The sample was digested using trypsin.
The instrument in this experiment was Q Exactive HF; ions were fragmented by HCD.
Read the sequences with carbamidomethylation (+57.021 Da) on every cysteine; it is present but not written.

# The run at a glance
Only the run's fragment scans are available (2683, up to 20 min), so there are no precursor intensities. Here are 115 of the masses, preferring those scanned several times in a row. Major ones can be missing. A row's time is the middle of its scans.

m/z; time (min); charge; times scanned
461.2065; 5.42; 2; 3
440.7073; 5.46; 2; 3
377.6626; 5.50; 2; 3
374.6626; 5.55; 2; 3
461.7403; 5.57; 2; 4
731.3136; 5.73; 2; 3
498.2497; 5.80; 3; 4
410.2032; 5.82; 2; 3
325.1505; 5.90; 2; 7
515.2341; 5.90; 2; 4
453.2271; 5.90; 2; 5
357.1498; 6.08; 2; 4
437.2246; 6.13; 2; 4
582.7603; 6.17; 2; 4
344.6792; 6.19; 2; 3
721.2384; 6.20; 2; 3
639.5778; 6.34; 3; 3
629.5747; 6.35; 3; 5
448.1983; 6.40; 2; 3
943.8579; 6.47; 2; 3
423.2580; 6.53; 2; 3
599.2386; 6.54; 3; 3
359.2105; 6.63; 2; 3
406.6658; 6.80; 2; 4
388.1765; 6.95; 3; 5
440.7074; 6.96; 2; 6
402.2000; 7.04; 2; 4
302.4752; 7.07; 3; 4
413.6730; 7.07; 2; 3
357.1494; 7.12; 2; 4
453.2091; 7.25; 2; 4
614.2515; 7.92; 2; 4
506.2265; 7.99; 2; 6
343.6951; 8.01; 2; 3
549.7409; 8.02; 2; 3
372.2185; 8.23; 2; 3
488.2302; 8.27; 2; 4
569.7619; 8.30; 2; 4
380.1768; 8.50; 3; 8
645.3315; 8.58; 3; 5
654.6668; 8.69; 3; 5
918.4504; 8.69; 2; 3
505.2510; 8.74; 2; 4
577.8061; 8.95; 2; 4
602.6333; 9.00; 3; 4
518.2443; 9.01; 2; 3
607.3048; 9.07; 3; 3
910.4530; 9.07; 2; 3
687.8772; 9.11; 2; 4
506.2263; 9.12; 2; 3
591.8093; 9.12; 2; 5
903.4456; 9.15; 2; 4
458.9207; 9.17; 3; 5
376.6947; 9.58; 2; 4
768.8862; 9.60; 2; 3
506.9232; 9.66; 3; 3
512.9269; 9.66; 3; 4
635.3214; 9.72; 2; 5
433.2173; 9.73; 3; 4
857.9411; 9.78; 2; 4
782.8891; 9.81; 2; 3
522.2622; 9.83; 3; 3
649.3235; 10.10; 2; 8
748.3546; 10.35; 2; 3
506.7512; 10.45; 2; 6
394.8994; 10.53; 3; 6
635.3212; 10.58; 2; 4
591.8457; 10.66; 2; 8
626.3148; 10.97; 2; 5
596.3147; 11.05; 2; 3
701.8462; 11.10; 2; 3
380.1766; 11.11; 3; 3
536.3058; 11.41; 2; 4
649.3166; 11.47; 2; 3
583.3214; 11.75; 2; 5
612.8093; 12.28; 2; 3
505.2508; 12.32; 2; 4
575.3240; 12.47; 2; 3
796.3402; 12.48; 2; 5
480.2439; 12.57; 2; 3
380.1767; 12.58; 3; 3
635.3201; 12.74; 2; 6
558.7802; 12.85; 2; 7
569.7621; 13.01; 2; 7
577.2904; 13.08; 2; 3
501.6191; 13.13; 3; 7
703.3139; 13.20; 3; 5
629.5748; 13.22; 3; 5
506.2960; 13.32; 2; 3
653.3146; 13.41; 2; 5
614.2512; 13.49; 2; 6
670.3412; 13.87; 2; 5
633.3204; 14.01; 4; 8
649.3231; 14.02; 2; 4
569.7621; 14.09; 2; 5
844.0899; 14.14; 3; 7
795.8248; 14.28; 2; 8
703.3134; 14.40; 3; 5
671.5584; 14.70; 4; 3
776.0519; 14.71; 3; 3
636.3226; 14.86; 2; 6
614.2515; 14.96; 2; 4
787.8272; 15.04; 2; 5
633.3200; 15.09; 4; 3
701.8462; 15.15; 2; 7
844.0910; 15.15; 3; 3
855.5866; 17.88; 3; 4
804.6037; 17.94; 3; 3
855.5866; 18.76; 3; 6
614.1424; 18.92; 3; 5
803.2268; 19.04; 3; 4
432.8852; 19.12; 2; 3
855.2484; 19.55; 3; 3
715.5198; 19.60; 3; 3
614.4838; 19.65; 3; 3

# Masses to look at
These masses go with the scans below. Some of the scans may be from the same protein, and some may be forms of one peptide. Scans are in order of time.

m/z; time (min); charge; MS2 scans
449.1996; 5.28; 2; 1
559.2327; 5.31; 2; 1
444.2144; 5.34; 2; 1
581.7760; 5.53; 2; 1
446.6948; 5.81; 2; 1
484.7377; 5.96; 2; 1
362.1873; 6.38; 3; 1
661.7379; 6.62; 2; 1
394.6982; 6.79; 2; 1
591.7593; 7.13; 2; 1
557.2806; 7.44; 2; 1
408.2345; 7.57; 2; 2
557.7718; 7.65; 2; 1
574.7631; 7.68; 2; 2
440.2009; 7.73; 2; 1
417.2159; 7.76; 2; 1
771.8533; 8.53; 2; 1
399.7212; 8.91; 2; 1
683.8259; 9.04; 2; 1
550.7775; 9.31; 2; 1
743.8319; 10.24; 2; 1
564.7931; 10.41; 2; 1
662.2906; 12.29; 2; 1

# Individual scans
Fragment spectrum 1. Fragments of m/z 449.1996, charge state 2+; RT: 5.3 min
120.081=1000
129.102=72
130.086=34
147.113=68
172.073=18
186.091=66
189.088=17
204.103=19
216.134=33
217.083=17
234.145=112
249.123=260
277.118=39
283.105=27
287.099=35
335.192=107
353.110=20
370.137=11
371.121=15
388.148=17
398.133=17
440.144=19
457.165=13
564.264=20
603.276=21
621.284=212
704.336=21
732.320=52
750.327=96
Fragment assignments: 147.113: y1; 234.145: y2; 335.192: y3; 564.264: y5; 621.284: y6; 750.327: y7; 277.118: b2; 129.102: y1-18; 130.086: y1-17; 216.134: y2-18; 603.276: y6-18; 732.320: y7-18; 249.123: a2; 172.073: int(GN); 189.088: int(TS); 217.083: int(DT); 287.099: int(GND); 388.148: int(GNDT); 120.081: immonium F
ID: FEGNDTSK, probability 0.99

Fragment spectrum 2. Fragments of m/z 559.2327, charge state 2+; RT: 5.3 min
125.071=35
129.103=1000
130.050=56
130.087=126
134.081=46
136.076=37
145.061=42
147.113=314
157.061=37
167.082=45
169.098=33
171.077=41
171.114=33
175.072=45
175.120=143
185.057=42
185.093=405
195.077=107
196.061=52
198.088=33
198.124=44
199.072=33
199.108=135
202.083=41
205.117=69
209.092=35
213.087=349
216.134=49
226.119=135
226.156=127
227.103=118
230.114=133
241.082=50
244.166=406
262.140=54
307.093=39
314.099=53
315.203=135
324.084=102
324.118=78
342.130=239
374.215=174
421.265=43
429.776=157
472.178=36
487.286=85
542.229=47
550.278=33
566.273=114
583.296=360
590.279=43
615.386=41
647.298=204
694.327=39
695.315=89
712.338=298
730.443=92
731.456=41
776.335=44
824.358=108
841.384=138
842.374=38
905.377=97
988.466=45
Fragment assignments: 230.114: y2; 590.279: y5; 647.298: y6; 776.335: y7; 905.377: y8; 213.087: b2; 342.130: b3; 583.296: y6-64; 712.338: y7-64; 841.384: y8-64; 195.077: b2-18; 324.118: b3-18; 824.358: b8-64; 185.093: a2
ID: DPEEGGM[+15.9949]RPN, probability 0.99

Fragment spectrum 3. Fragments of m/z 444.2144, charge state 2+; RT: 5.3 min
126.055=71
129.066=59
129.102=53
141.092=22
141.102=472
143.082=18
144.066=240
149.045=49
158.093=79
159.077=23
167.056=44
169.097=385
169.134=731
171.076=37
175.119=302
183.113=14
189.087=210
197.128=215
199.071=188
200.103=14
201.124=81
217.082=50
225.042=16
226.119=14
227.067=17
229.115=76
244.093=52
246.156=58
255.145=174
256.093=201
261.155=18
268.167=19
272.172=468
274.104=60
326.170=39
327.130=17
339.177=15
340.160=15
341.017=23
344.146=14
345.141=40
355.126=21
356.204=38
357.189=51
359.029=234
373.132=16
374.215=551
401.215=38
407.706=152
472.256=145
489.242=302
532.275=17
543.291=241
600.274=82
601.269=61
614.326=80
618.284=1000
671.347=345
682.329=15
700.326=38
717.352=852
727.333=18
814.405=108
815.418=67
Fragment assignments: 175.119: y1; 272.172: y2; 401.215: y3; 472.256: y4; 543.291: y5; 614.326: y6; 671.347: y7; 217.082: b2; 274.104: b3; 345.141: b4; 158.093: y1-17; 255.145: y2-17; 199.071: b2-18; 256.093: b3-18; 327.130: b4-18; 189.087: a2; 200.103: int(GAA)
ID: DTGAAAEPR, probability 0.99

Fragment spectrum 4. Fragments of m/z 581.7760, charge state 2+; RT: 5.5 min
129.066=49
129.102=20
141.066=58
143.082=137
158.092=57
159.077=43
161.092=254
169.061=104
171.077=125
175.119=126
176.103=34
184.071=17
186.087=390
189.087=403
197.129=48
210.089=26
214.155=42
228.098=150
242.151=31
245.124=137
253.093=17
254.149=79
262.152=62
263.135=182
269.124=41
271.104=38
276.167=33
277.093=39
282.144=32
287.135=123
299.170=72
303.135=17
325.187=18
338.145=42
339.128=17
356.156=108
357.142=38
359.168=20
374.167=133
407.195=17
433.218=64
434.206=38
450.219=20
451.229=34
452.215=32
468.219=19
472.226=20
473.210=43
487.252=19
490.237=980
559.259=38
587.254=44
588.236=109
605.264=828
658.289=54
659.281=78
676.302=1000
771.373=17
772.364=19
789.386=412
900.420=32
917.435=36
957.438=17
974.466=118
Fragment assignments: 175.119: y1; 262.152: y2; 433.218: y4; 490.237: y5; 605.264: y6; 303.135: y6^2; 676.302: y7; 789.386: y8; 974.466: y10; 189.087: b2; 374.167: b4; 487.252: b5; 158.092: y1-17; 245.124: y2-17; 359.168: y3-17; 472.226: y5-18; 473.210: y5-17; 587.254: y6-18; 588.236: y6-17; 658.289: y7-18; 659.281: y7-17; 771.373: y8-18; 772.364: y8-17; 900.420: y9-17; 450.219: y9-18^2; 957.438: y10-17; 171.077: b2-18; 228.098: b3-18; 356.156: b4-18; 357.142: b4-17; 161.092: a2; 141.066: int(TG-18); 159.077: int(TG); 186.087: int(GQ); 214.155: int(QL-28); 242.151: int(QL); 269.124: int(TGQ-18); 287.135: int(TGQ); 299.170: int(GQL)
ID: STGQLAN[+0.9840]GGNSR, probability 0.99

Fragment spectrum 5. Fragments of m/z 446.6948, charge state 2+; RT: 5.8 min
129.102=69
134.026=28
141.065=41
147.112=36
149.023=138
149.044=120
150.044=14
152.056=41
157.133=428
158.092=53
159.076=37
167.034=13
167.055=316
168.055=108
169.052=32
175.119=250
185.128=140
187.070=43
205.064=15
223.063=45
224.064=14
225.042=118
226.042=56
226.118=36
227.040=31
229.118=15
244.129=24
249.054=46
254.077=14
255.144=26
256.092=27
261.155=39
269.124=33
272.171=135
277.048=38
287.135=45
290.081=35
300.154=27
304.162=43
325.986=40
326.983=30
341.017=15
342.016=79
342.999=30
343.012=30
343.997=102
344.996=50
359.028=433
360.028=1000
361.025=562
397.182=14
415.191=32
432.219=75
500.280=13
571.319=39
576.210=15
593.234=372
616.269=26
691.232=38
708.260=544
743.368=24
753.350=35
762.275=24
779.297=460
Fragment assignments: 175.119: y1; 304.162: y2; 593.234: y4; 708.260: y5; 779.297: y6; 185.128: b2; 300.154: b3; 158.092: y1-17; 287.135: y2-17; 415.191: y3-18; 576.210: y4-17; 691.232: y5-17; 762.275: y6-17; 157.133: a2
ID: LADCQ[+0.9840]ER, probability 0.99

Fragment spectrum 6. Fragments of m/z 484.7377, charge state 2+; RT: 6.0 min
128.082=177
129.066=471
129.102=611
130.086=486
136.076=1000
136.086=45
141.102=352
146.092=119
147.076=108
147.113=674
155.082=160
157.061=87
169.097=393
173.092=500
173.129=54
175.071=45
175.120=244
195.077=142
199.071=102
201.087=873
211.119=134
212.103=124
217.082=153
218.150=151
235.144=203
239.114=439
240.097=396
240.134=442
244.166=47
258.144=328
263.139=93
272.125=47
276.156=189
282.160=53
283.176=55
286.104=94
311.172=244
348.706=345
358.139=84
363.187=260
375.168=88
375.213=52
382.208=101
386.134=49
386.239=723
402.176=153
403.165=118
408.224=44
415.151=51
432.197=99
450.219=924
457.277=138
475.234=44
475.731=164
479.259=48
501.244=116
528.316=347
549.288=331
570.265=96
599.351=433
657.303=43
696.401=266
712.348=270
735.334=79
Fragment assignments: 147.113: y1; 276.156: y2; 363.187: y3; 450.219: y4; 549.288: y5; 712.348: y6; 129.102: y1-18; 130.086: y1-17; 258.144: y2-18; 239.114: b2-18; 240.097: b2-17; 402.176: b3-18; 403.165: b3-17; 501.244: b4-18; 475.731: prec-18^2; 136.076: immonium Y
ID: QQYVSSEK, probability 0.99

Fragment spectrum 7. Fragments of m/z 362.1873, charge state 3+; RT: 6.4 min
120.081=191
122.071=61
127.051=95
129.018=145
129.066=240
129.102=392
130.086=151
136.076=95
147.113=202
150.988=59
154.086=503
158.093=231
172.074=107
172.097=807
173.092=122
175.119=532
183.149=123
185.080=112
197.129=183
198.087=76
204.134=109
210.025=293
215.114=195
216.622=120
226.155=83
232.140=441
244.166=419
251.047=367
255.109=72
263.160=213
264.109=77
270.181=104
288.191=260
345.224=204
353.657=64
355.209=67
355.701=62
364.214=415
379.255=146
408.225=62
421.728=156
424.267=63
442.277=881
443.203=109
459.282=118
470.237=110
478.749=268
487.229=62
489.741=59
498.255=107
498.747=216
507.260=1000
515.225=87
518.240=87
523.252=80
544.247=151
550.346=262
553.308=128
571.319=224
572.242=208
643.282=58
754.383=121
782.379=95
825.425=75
Fragment assignments: 175.119: y1; 232.140: y2; 345.224: y3; 442.277: y4; 571.319: y5; 364.214: y6^2; 421.728: y7^2; 478.749: y8^2; 507.260: y9^2; 129.066: b2; 643.282: b6; 158.093: y1-17; 424.267: y4-18; 553.308: y5-18; 355.209: y6-18^2; 355.701: y6-17^2; 825.425: y7-17; 470.237: y8-17^2; 498.255: y9-18^2; 498.747: y9-17^2; 215.114: a3; 443.203: int(GNDR); 515.225: int(NDRE)
ID: AGNDREPIGR, probability 0.99

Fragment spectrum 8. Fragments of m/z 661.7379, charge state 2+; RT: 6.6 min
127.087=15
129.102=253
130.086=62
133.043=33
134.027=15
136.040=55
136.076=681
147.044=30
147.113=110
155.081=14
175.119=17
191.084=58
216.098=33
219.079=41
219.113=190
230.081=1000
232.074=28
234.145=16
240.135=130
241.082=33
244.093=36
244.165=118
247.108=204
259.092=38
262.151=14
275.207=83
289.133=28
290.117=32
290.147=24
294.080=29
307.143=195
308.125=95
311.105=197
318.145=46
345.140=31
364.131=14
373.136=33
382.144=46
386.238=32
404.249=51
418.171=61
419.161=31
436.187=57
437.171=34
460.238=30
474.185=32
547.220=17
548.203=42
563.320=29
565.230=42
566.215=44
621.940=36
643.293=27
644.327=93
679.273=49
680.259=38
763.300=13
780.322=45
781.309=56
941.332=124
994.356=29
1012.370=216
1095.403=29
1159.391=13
Fragment assignments: 147.113: y1; 307.143: y2; 436.187: y3; 565.230: y4; 680.259: y5; 781.309: y6; 941.332: y7; 1012.370: y8; 311.105: b2; 382.144: b3; 129.102: y1-18; 130.086: y1-17; 289.133: y2-18; 290.117: y2-17; 418.171: y3-18; 419.161: y3-17; 547.220: y4-18; 548.203: y4-17; 763.300: y6-18; 994.356: y8-18; 1095.403: y9-64; 247.108: b2-64; 318.145: b3-64; 364.131: b3-18; 133.043: immonium C(cam); 136.076: immonium Y
ID: YM[+15.9949]ACTN[+0.9840]EECK, probability 0.95

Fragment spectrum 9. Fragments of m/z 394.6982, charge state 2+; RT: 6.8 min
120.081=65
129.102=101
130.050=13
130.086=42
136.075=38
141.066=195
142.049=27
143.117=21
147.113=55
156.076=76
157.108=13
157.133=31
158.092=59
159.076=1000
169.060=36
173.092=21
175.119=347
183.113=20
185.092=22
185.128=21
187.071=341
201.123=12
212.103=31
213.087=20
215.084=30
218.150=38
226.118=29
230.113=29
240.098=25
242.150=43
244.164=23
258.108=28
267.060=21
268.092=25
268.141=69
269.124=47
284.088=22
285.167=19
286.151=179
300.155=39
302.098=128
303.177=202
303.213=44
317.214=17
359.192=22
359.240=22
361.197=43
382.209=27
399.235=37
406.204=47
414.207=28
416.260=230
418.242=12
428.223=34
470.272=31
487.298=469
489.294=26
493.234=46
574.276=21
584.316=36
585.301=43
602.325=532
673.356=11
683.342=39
Fragment assignments: 175.119: y1; 303.177: y2; 416.260: y3; 487.298: y4; 602.325: y5; 673.356: y6; 187.071: b2; 302.098: b3; 157.108: y1-18; 158.092: y1-17; 285.167: y2-18; 286.151: y2-17; 399.235: y3-17; 470.272: y4-17; 584.316: y5-18; 585.301: y5-17; 169.060: b2-18; 284.088: b3-18; 159.076: a2; 157.133: int(AL-28); 185.128: int(AL); 242.150: int(LQ); 258.108: int(ADA); 300.155: int(DAL)
ID: DADALQR, probability 0.99

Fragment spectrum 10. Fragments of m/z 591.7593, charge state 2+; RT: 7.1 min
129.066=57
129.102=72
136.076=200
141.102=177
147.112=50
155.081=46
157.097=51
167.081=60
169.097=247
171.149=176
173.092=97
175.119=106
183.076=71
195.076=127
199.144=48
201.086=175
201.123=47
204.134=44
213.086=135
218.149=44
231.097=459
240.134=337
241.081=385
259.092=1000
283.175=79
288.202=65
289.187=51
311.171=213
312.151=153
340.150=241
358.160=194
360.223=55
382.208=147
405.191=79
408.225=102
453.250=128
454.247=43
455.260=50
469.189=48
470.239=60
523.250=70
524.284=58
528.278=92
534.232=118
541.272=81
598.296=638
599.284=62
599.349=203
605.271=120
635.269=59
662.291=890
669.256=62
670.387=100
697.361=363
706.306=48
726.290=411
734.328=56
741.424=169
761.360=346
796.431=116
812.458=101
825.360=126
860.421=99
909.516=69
Fragment assignments: 175.119: y1; 469.189: y3; 726.290: y6; 825.360: y7; 259.092: b2; 358.160: b3; 405.191: y3-64; 534.232: y4-64; 605.271: y5-64; 662.291: y6-64; 761.360: y7-64; 241.081: b2-18; 340.150: b3-18; 231.097: a2
ID: EEVVGAEM[+15.9949]M[+15.9949]R, probability 0.99

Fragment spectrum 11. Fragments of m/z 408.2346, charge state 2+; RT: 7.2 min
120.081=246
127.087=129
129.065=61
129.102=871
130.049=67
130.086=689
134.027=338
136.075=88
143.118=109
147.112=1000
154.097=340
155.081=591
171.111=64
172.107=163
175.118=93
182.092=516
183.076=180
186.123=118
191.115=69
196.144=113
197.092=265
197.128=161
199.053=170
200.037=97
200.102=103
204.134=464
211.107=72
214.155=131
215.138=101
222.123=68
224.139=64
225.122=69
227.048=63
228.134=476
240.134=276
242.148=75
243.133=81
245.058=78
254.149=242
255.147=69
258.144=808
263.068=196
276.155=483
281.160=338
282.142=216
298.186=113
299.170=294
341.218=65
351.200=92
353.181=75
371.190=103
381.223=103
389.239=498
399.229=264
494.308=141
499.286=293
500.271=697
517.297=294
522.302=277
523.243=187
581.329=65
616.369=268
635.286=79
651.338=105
Fragment assignments: 147.112: y1; 276.155: y2; 389.239: y3; 517.297: y4; 616.369: y5; 200.102: b2; 299.170: b3; 129.102: y1-18; 130.086: y1-17; 258.144: y2-18; 499.286: y4-18; 500.271: y4-17; 182.092: b2-18; 183.076: b2-17; 281.160: b3-18; 282.142: b3-17; 522.302: b5-18; 172.107: a2; 399.229: prec-18^2; 143.118: int(AV-28); 171.111: int(AV); 214.155: int(QI-28); 215.138: int(IE-28); 225.122: int(IE-18); 228.134: int(VQ); 242.148: int(QI); 243.133: int(IE); 341.218: int(VQI); 353.181: int(QIE-18); 371.190: int(QIE)
ID: QAVQIEK, probability 0.98

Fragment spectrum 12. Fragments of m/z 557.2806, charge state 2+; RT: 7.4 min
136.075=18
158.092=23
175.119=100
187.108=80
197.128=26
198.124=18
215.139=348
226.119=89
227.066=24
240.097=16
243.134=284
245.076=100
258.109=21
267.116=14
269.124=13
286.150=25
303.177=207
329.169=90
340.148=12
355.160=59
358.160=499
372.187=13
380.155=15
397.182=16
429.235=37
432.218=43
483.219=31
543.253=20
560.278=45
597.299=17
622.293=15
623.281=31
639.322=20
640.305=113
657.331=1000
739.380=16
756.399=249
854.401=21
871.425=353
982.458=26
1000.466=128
Fragment assignments: 175.119: y1; 303.177: y2; 432.218: y3; 560.278: y4; 657.331: y5; 329.169: y5^2; 756.399: y6; 871.425: y7; 1000.466: y8; 243.134: b2; 358.160: b3; 158.092: y1-17; 286.150: y2-17; 543.253: y4-17; 639.322: y5-18; 640.305: y5-17; 854.401: y7-17; 982.458: y8-18; 340.148: b3-18; 215.139: a2; 197.128: int(VP); 198.124: int(PQ-28); 226.119: int(PQ); 227.066: int(ED-18); 240.097: int(QE-18); 245.076: int(ED); 258.109: int(QE); 355.160: int(PQE); 483.219: int(PQEQ)
ID: IEDVPQEQR, probability 0.99

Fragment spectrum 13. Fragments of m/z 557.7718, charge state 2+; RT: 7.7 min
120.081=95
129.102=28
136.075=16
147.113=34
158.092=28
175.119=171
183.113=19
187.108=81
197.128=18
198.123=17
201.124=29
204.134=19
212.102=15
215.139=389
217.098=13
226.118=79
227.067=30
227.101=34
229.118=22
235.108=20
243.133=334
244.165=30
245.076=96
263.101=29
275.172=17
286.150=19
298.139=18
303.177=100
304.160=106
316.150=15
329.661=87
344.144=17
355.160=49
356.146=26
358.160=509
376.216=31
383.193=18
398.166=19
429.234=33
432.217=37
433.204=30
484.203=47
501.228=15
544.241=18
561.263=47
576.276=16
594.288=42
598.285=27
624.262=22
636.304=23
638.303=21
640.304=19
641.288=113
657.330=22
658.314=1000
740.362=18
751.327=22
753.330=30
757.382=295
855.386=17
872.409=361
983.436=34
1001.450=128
Compared with scan 12, the neutral mass is about 0.98 Da heavier. Shared peaks include that scan's b2, b3 and y1. Moved by the same mass, divided by the ion's charge: that scan's y2 to 304.160, y3 to 433.204, y4 to 561.263, y5 to 658.314, y5^2 to 329.661.
Fragment assignments: 175.119: y1; 304.160: y2; 433.204: y3; 561.263: y4; 658.314: y5; 329.661: y5^2; 757.382: y6; 872.409: y7; 1001.450: y8; 501.228: y8^2; 243.133: b2; 358.160: b3; 158.092: y1-17; 286.150: y2-18; 544.241: y4-17; 640.304: y5-18; 641.288: y5-17; 740.362: y6-17; 855.386: y7-17; 983.436: y8-18; 215.139: a2; 197.128: int(VP); 198.123: int(PQ-28); 226.118: int(PQ); 227.067: int(ED-18); 245.076: int(ED); 344.144: int(EDV); 355.160: int(PQE); 484.203: int(PQEQ[+0.9840])
ID: IEDVPQEQ[+0.9840]R, probability 0.55 / IEDVPQ[+0.9840]EQR, probability 0.40
The fragments leave the site open.

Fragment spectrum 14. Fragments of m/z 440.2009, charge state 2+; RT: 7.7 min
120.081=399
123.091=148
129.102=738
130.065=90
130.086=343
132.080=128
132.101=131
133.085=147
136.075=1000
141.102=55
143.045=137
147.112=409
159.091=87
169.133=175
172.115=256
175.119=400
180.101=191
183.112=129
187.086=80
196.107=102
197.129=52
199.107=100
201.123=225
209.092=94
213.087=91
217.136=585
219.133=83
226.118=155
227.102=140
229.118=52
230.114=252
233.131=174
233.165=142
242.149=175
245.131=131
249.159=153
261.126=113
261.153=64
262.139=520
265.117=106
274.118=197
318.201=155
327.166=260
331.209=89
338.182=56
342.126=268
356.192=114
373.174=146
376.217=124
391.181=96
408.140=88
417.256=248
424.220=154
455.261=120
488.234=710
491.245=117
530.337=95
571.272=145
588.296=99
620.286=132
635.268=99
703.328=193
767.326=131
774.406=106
Fragment assignments: 147.112: y1; 262.139: y2; 391.181: y3; 488.234: y4; 635.268: y5; 245.131: b2; 129.102: y1-18; 130.086: y1-17; 373.174: y3-18; 571.272: y5-64; 217.136: a2; 342.126: int(PED)
ID: MLM[+15.9949]PEDK, probability 0.90 / M[+15.9949]LMPEDK, probability 0.05
The fragments leave the site open.

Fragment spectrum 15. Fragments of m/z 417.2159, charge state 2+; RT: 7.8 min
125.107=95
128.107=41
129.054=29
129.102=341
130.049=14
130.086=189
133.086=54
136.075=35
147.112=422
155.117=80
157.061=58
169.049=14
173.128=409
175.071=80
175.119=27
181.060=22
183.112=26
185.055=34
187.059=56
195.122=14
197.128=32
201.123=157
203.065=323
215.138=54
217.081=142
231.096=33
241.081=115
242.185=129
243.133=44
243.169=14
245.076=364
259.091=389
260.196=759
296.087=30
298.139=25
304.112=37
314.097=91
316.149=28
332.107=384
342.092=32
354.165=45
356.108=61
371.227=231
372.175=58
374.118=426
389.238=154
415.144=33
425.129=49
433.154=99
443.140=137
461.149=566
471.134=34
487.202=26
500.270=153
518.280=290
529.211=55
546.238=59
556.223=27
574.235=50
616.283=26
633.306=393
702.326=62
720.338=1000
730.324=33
Fragment assignments: 147.112: y1; 260.196: y2; 389.238: y3; 518.280: y4; 633.306: y5; 720.338: y6; 201.123: b2; 316.149: b3; 574.235: b5; 129.102: y1-18; 130.086: y1-17; 242.185: y2-18; 243.169: y2-17; 371.227: y3-18; 500.270: y4-18; 616.283: y5-17; 702.326: y6-18; 183.112: b2-18; 298.139: b3-18; 556.223: b5-18; 173.128: a2; 546.238: a5; 175.071: int(SD-28); 185.055: int(SD-18); 203.065: int(SD); 215.138: int(EL-28); 217.081: int(DE-28); 231.096: int(EE-28); 241.081: int(EE-18); 243.133: int(EL); 245.076: int(DE); 259.091: int(EE); 314.097: int(SDE-18); 332.107: int(SDE); 354.165: int(EEL-18); 356.108: int(DEE-18); 372.175: int(EEL); 374.118: int(DEE); 461.149: int(SDEE); 487.202: int(DEEL)
ID: LSDEELK, probability 0.99

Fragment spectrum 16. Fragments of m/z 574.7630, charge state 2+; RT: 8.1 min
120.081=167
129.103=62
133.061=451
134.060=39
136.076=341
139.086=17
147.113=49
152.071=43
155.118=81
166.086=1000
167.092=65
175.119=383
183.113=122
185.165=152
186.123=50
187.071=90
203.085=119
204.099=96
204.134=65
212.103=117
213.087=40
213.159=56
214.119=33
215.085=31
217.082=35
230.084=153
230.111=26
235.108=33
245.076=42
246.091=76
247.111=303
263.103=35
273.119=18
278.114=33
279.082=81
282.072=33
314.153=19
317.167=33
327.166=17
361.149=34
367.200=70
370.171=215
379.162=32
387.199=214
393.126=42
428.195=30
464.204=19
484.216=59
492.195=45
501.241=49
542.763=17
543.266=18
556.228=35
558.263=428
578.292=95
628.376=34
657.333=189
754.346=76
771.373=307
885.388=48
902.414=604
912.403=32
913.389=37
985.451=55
Fragment assignments: 175.119: y1; 387.199: y3; 501.241: y4; 558.263: y5; 657.333: y6; 771.373: y7; 902.414: y8; 247.111: b2; 492.195: b4; 273.119: y2-17; 370.171: y3-17; 484.216: y4-17; 754.346: y7-17; 885.388: y8-17; 985.451: y9-64; 183.113: b2-64; 314.153: b3-64; 428.195: b4-64; 542.763: prec-64^2; 393.126: int(M[+15.9949]MN); 543.266: prec-64^2 iso1
ID: VM[+15.9949]MNVGNPDR, probability 0.99

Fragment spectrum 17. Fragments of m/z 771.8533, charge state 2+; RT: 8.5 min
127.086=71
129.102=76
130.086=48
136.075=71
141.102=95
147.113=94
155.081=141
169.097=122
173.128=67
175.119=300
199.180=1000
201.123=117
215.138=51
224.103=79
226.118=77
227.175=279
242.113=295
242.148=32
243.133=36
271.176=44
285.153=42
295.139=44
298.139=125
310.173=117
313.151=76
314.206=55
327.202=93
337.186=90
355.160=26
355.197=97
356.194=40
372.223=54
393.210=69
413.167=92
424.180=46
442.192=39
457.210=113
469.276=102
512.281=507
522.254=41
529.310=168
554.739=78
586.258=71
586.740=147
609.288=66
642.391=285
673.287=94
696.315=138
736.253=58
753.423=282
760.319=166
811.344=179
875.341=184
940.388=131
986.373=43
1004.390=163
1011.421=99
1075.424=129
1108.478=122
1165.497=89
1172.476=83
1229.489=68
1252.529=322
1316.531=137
Fragment assignments: 147.113: y1; 310.173: y2; 457.210: y3; 586.258: y4; 673.287: y5; 760.319: y6; 875.341: y7; 1004.390: y8; 1075.424: y9; 1172.476: y10; 586.740: y10^2; 1229.489: y11; 1316.531: y12; 227.175: b2; 314.206: b3; 129.102: y1-18; 130.086: y1-17; 393.210: y3-64; 522.254: y4-64; 609.288: y5-64; 696.315: y6-64; 811.344: y7-64; 940.388: y8-64; 986.373: y8-18; 1011.421: y9-64; 1108.478: y10-64; 554.739: y10-64^2; 1165.497: y11-64; 1252.529: y12-64; 199.180: a2; 224.103: int(SGP-18); 226.118: int(GPA); 242.113: int(SGP); 298.139: int(PAE); 313.151: int(SGPA); 355.160: int(GPAE); 355.197: int(ISGP); 413.167: int(PAED); 136.075: immonium Y
ID: IISGPAEDSSEM[+15.9949]YK, probability 0.99

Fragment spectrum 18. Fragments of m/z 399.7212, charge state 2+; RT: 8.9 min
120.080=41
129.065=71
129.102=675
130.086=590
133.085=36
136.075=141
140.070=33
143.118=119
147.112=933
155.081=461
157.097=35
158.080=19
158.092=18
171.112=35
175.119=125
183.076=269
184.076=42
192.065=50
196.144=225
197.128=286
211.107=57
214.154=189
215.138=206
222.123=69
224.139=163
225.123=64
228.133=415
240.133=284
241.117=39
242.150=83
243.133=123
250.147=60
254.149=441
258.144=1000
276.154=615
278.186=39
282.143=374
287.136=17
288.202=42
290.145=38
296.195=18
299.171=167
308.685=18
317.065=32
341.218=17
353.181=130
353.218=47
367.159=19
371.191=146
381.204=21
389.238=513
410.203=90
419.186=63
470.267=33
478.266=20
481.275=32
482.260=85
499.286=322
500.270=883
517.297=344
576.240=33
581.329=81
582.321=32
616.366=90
Relative to scan 11, this peptide measures about 17.03 Da lighter. Shared peaks include scan 11's y1, y2, y3, y4 and y5. Moved by the same mass: that scan's b2 to 183.076, b3 to 282.143.
Fragment assignments: 147.112: y1; 276.154: y2; 389.238: y3; 517.297: y4; 616.366: y5; 308.685: y5^2; 183.076: b2; 282.143: b3; 410.203: b4; 129.102: y1-18; 130.086: y1-17; 258.144: y2-18; 499.286: y4-18; 500.270: y4-17; 250.147: y4-18^2; 155.081: a2; 254.149: a3; 143.118: int(AV-28); 171.112: int(AV); 214.154: int(QI-28); 215.138: int(IE-28); 225.123: int(IE-18); 228.133: int(VQ); 242.150: int(QI); 243.133: int(IE); 299.171: int(AVQ); 341.218: int(VQI); 353.181: int(QIE-18); 371.191: int(QIE)
ID: [-17.0265]-QAVQIEK, probability 0.95

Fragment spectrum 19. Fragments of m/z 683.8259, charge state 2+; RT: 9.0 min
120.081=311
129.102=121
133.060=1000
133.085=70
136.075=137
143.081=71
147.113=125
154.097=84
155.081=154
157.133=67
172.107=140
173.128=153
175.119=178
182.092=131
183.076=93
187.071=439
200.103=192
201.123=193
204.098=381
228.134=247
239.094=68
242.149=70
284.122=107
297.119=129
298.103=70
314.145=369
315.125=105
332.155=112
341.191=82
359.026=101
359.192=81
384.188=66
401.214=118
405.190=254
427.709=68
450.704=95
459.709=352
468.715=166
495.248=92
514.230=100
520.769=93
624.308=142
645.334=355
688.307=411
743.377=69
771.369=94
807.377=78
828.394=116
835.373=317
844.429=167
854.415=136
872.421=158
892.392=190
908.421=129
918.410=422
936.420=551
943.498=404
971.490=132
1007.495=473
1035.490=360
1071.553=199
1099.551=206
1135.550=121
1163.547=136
Fragment assignments: 133.060: y1; 204.098: y2; 332.155: y3; 405.190: b3; 688.307: b6; 835.373: b7; 936.420: b8; 468.715: b8^2; 1035.490: b9; 1163.547: b10; 187.071: y2-17; 314.145: y3-18; 315.125: y3-17; 341.191: b3-64; 624.308: b6-64; 872.421: b8-64; 918.410: b8-18; 459.709: b8-18^2; 971.490: b9-64; 1099.551: b10-64; 807.377: a7; 908.421: a8; 1007.495: a9; 1135.550: a10; 155.081: int(PG); 172.107: int(QA-28); 173.128: int(TV-28); 200.103: int(QA); 201.123: int(TV); 228.134: int(VQ); 284.122: int(PGE); 120.081: immonium F
ID: M[+15.9949]TRPGEFTVQAN, probability 0.98

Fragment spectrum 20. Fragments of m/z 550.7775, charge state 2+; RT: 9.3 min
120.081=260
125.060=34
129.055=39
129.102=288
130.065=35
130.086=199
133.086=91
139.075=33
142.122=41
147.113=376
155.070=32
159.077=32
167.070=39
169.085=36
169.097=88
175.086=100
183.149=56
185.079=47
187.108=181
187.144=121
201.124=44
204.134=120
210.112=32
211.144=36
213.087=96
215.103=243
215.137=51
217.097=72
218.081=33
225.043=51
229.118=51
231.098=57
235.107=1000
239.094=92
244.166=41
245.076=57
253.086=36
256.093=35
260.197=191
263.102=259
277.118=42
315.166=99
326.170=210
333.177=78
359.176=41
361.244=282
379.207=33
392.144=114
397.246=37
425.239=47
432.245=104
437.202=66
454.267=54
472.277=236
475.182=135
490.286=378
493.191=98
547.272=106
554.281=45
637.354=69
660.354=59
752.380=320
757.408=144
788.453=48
Fragment assignments: 147.113: y1; 204.134: y2; 333.177: y3; 432.245: y4; 547.272: y5; 660.354: y6; 757.408: y7; 379.207: y7^2; 215.103: b2; 554.281: b5; 129.102: y1-18; 130.086: y1-17; 315.166: y3-18; 187.108: a2; 326.170: int(PLN[+0.9840]); 425.239: int(PLN[+0.9840]V)
ID: VDEPLN[+0.9840]VEGK, probability 0.99

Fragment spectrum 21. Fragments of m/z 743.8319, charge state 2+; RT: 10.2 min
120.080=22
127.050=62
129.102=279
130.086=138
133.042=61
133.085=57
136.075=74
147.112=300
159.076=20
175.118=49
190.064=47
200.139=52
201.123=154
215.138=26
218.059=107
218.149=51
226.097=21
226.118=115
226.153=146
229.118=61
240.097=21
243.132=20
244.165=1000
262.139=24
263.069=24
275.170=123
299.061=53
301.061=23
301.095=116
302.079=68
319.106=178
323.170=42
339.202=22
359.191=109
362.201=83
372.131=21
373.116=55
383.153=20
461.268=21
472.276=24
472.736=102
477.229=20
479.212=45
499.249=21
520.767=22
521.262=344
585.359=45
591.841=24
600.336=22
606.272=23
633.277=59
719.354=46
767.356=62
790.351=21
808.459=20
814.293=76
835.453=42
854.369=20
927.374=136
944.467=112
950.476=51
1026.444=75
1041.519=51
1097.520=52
Fragment assignments: 147.112: y1; 244.165: y2; 359.191: y3; 472.276: y4; 585.359: y5; 835.453: y7; 950.476: y8; 1097.520: y9; 218.059: b2; 319.106: b3; 129.102: y1-18; 130.086: y1-17; 226.153: y2-18; 301.095: b3-18; 372.131: b4-18; 133.042: a1; 190.064: a2; 159.076: int(GT); 201.123: int(ID-28); 229.118: int(ID); 263.069: int(M[+15.9949]D); 479.212: int(DSYL); 136.075: immonium Y
ID: CGTAM[+15.9949]DSYLIDPK, probability 0.99

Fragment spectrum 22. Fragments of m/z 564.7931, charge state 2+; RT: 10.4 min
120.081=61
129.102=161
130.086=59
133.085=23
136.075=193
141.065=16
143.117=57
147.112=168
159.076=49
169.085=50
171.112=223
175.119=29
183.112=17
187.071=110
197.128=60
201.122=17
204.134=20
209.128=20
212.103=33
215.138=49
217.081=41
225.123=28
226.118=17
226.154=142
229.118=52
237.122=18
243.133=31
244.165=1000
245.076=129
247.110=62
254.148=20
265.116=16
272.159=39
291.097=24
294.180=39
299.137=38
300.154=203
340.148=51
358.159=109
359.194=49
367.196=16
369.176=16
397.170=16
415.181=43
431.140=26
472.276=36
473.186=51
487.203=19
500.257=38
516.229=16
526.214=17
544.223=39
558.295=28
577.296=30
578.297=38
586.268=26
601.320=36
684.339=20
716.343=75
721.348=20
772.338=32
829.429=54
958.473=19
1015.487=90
Fragment assignments: 147.112: y1; 244.165: y2; 359.194: y3; 472.276: y4; 601.320: y5; 716.343: y6; 829.429: y7; 958.473: y8; 1015.487: y9; 171.112: b2; 300.154: b3; 129.102: y1-18; 130.086: y1-17; 226.154: y2-18; 143.117: a2; 272.159: a3; 159.076: int(GE-28); 187.071: int(GE); 201.122: int(ID-28); 215.138: int(EI-28); 217.081: int(DE-28); 225.123: int(EI-18); 229.118: int(ID); 243.133: int(EI); 245.076: int(DE); 340.148: int(EID-18); 358.159: int(EID); 415.181: int(GEID); 473.186: int(DELD); 487.203: int(EIDE)
ID: IGEIDELDPK, probability 0.99

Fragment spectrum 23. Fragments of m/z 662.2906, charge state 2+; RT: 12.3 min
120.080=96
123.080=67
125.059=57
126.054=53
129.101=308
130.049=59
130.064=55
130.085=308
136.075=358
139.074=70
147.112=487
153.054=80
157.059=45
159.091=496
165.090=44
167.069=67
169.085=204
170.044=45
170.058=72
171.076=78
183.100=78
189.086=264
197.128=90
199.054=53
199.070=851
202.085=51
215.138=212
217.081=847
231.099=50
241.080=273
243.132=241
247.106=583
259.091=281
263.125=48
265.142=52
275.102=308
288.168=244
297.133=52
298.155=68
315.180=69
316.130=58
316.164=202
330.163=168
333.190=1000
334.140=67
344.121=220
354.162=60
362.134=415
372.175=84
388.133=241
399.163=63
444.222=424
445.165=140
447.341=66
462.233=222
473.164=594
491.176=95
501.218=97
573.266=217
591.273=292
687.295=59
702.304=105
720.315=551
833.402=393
Fragment assignments: 147.112: y1; 333.190: y2; 462.233: y3; 591.273: y4; 720.315: y5; 833.402: y6; 275.102: b2; 362.134: b3; 491.176: b4; 129.101: y1-18; 130.085: y1-17; 315.180: y2-18; 316.164: y2-17; 444.222: y3-18; 573.266: y4-18; 702.304: y5-18; 344.121: b3-18; 473.164: b4-18; 247.106: a2; 334.140: a3; 189.086: int(SE-28); 199.070: int(SE-18); 215.138: int(EL-28); 217.081: int(SE); 231.099: int(EE-28); 241.080: int(EE-18); 243.132: int(EL); 259.091: int(EE); 316.130: int(EW); 330.163: int(SEL); 354.162: int(ELE-18); 372.175: int(ELE); 388.133: int(EEE); 501.218: int(ELEE); 136.075: immonium Y; 159.091: immonium W
ID: [-17.0265]-QYSELEEEWK, probability 0.99

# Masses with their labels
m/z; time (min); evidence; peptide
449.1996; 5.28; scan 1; FEGNDTSK
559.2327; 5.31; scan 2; DPEEGGM[+15.9949]RPN
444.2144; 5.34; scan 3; DTGAAAEPR
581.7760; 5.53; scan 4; STGQLAN[+0.9840]GGNSR
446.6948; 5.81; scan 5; LADCQ[+0.9840]ER
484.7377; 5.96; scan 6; QQYVSSEK
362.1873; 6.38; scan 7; AGNDREPIGR
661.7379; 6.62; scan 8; YM[+15.9949]ACTN[+0.9840]EECK
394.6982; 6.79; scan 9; DADALQR
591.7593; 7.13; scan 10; EEVVGAEM[+15.9949]M[+15.9949]R
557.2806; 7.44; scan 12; IEDVPQEQR
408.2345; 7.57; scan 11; QAVQIEK
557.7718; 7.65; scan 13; IEDVPQEQ[+0.9840]R (site uncertain)
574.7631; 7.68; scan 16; VM[+15.9949]MNVGNPDR
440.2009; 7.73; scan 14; MLM[+15.9949]PEDK (site uncertain)
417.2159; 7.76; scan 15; LSDEELK
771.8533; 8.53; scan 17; IISGPAEDSSEM[+15.9949]YK
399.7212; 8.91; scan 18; [-17.0265]-QAVQIEK
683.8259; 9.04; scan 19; M[+15.9949]TRPGEFTVQAN
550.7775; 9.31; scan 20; VDEPLN[+0.9840]VEGK
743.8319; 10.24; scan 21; CGTAM[+15.9949]DSYLIDPK
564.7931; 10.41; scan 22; IGEIDELDPK
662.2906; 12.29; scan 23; [-17.0265]-QYSELEEEWK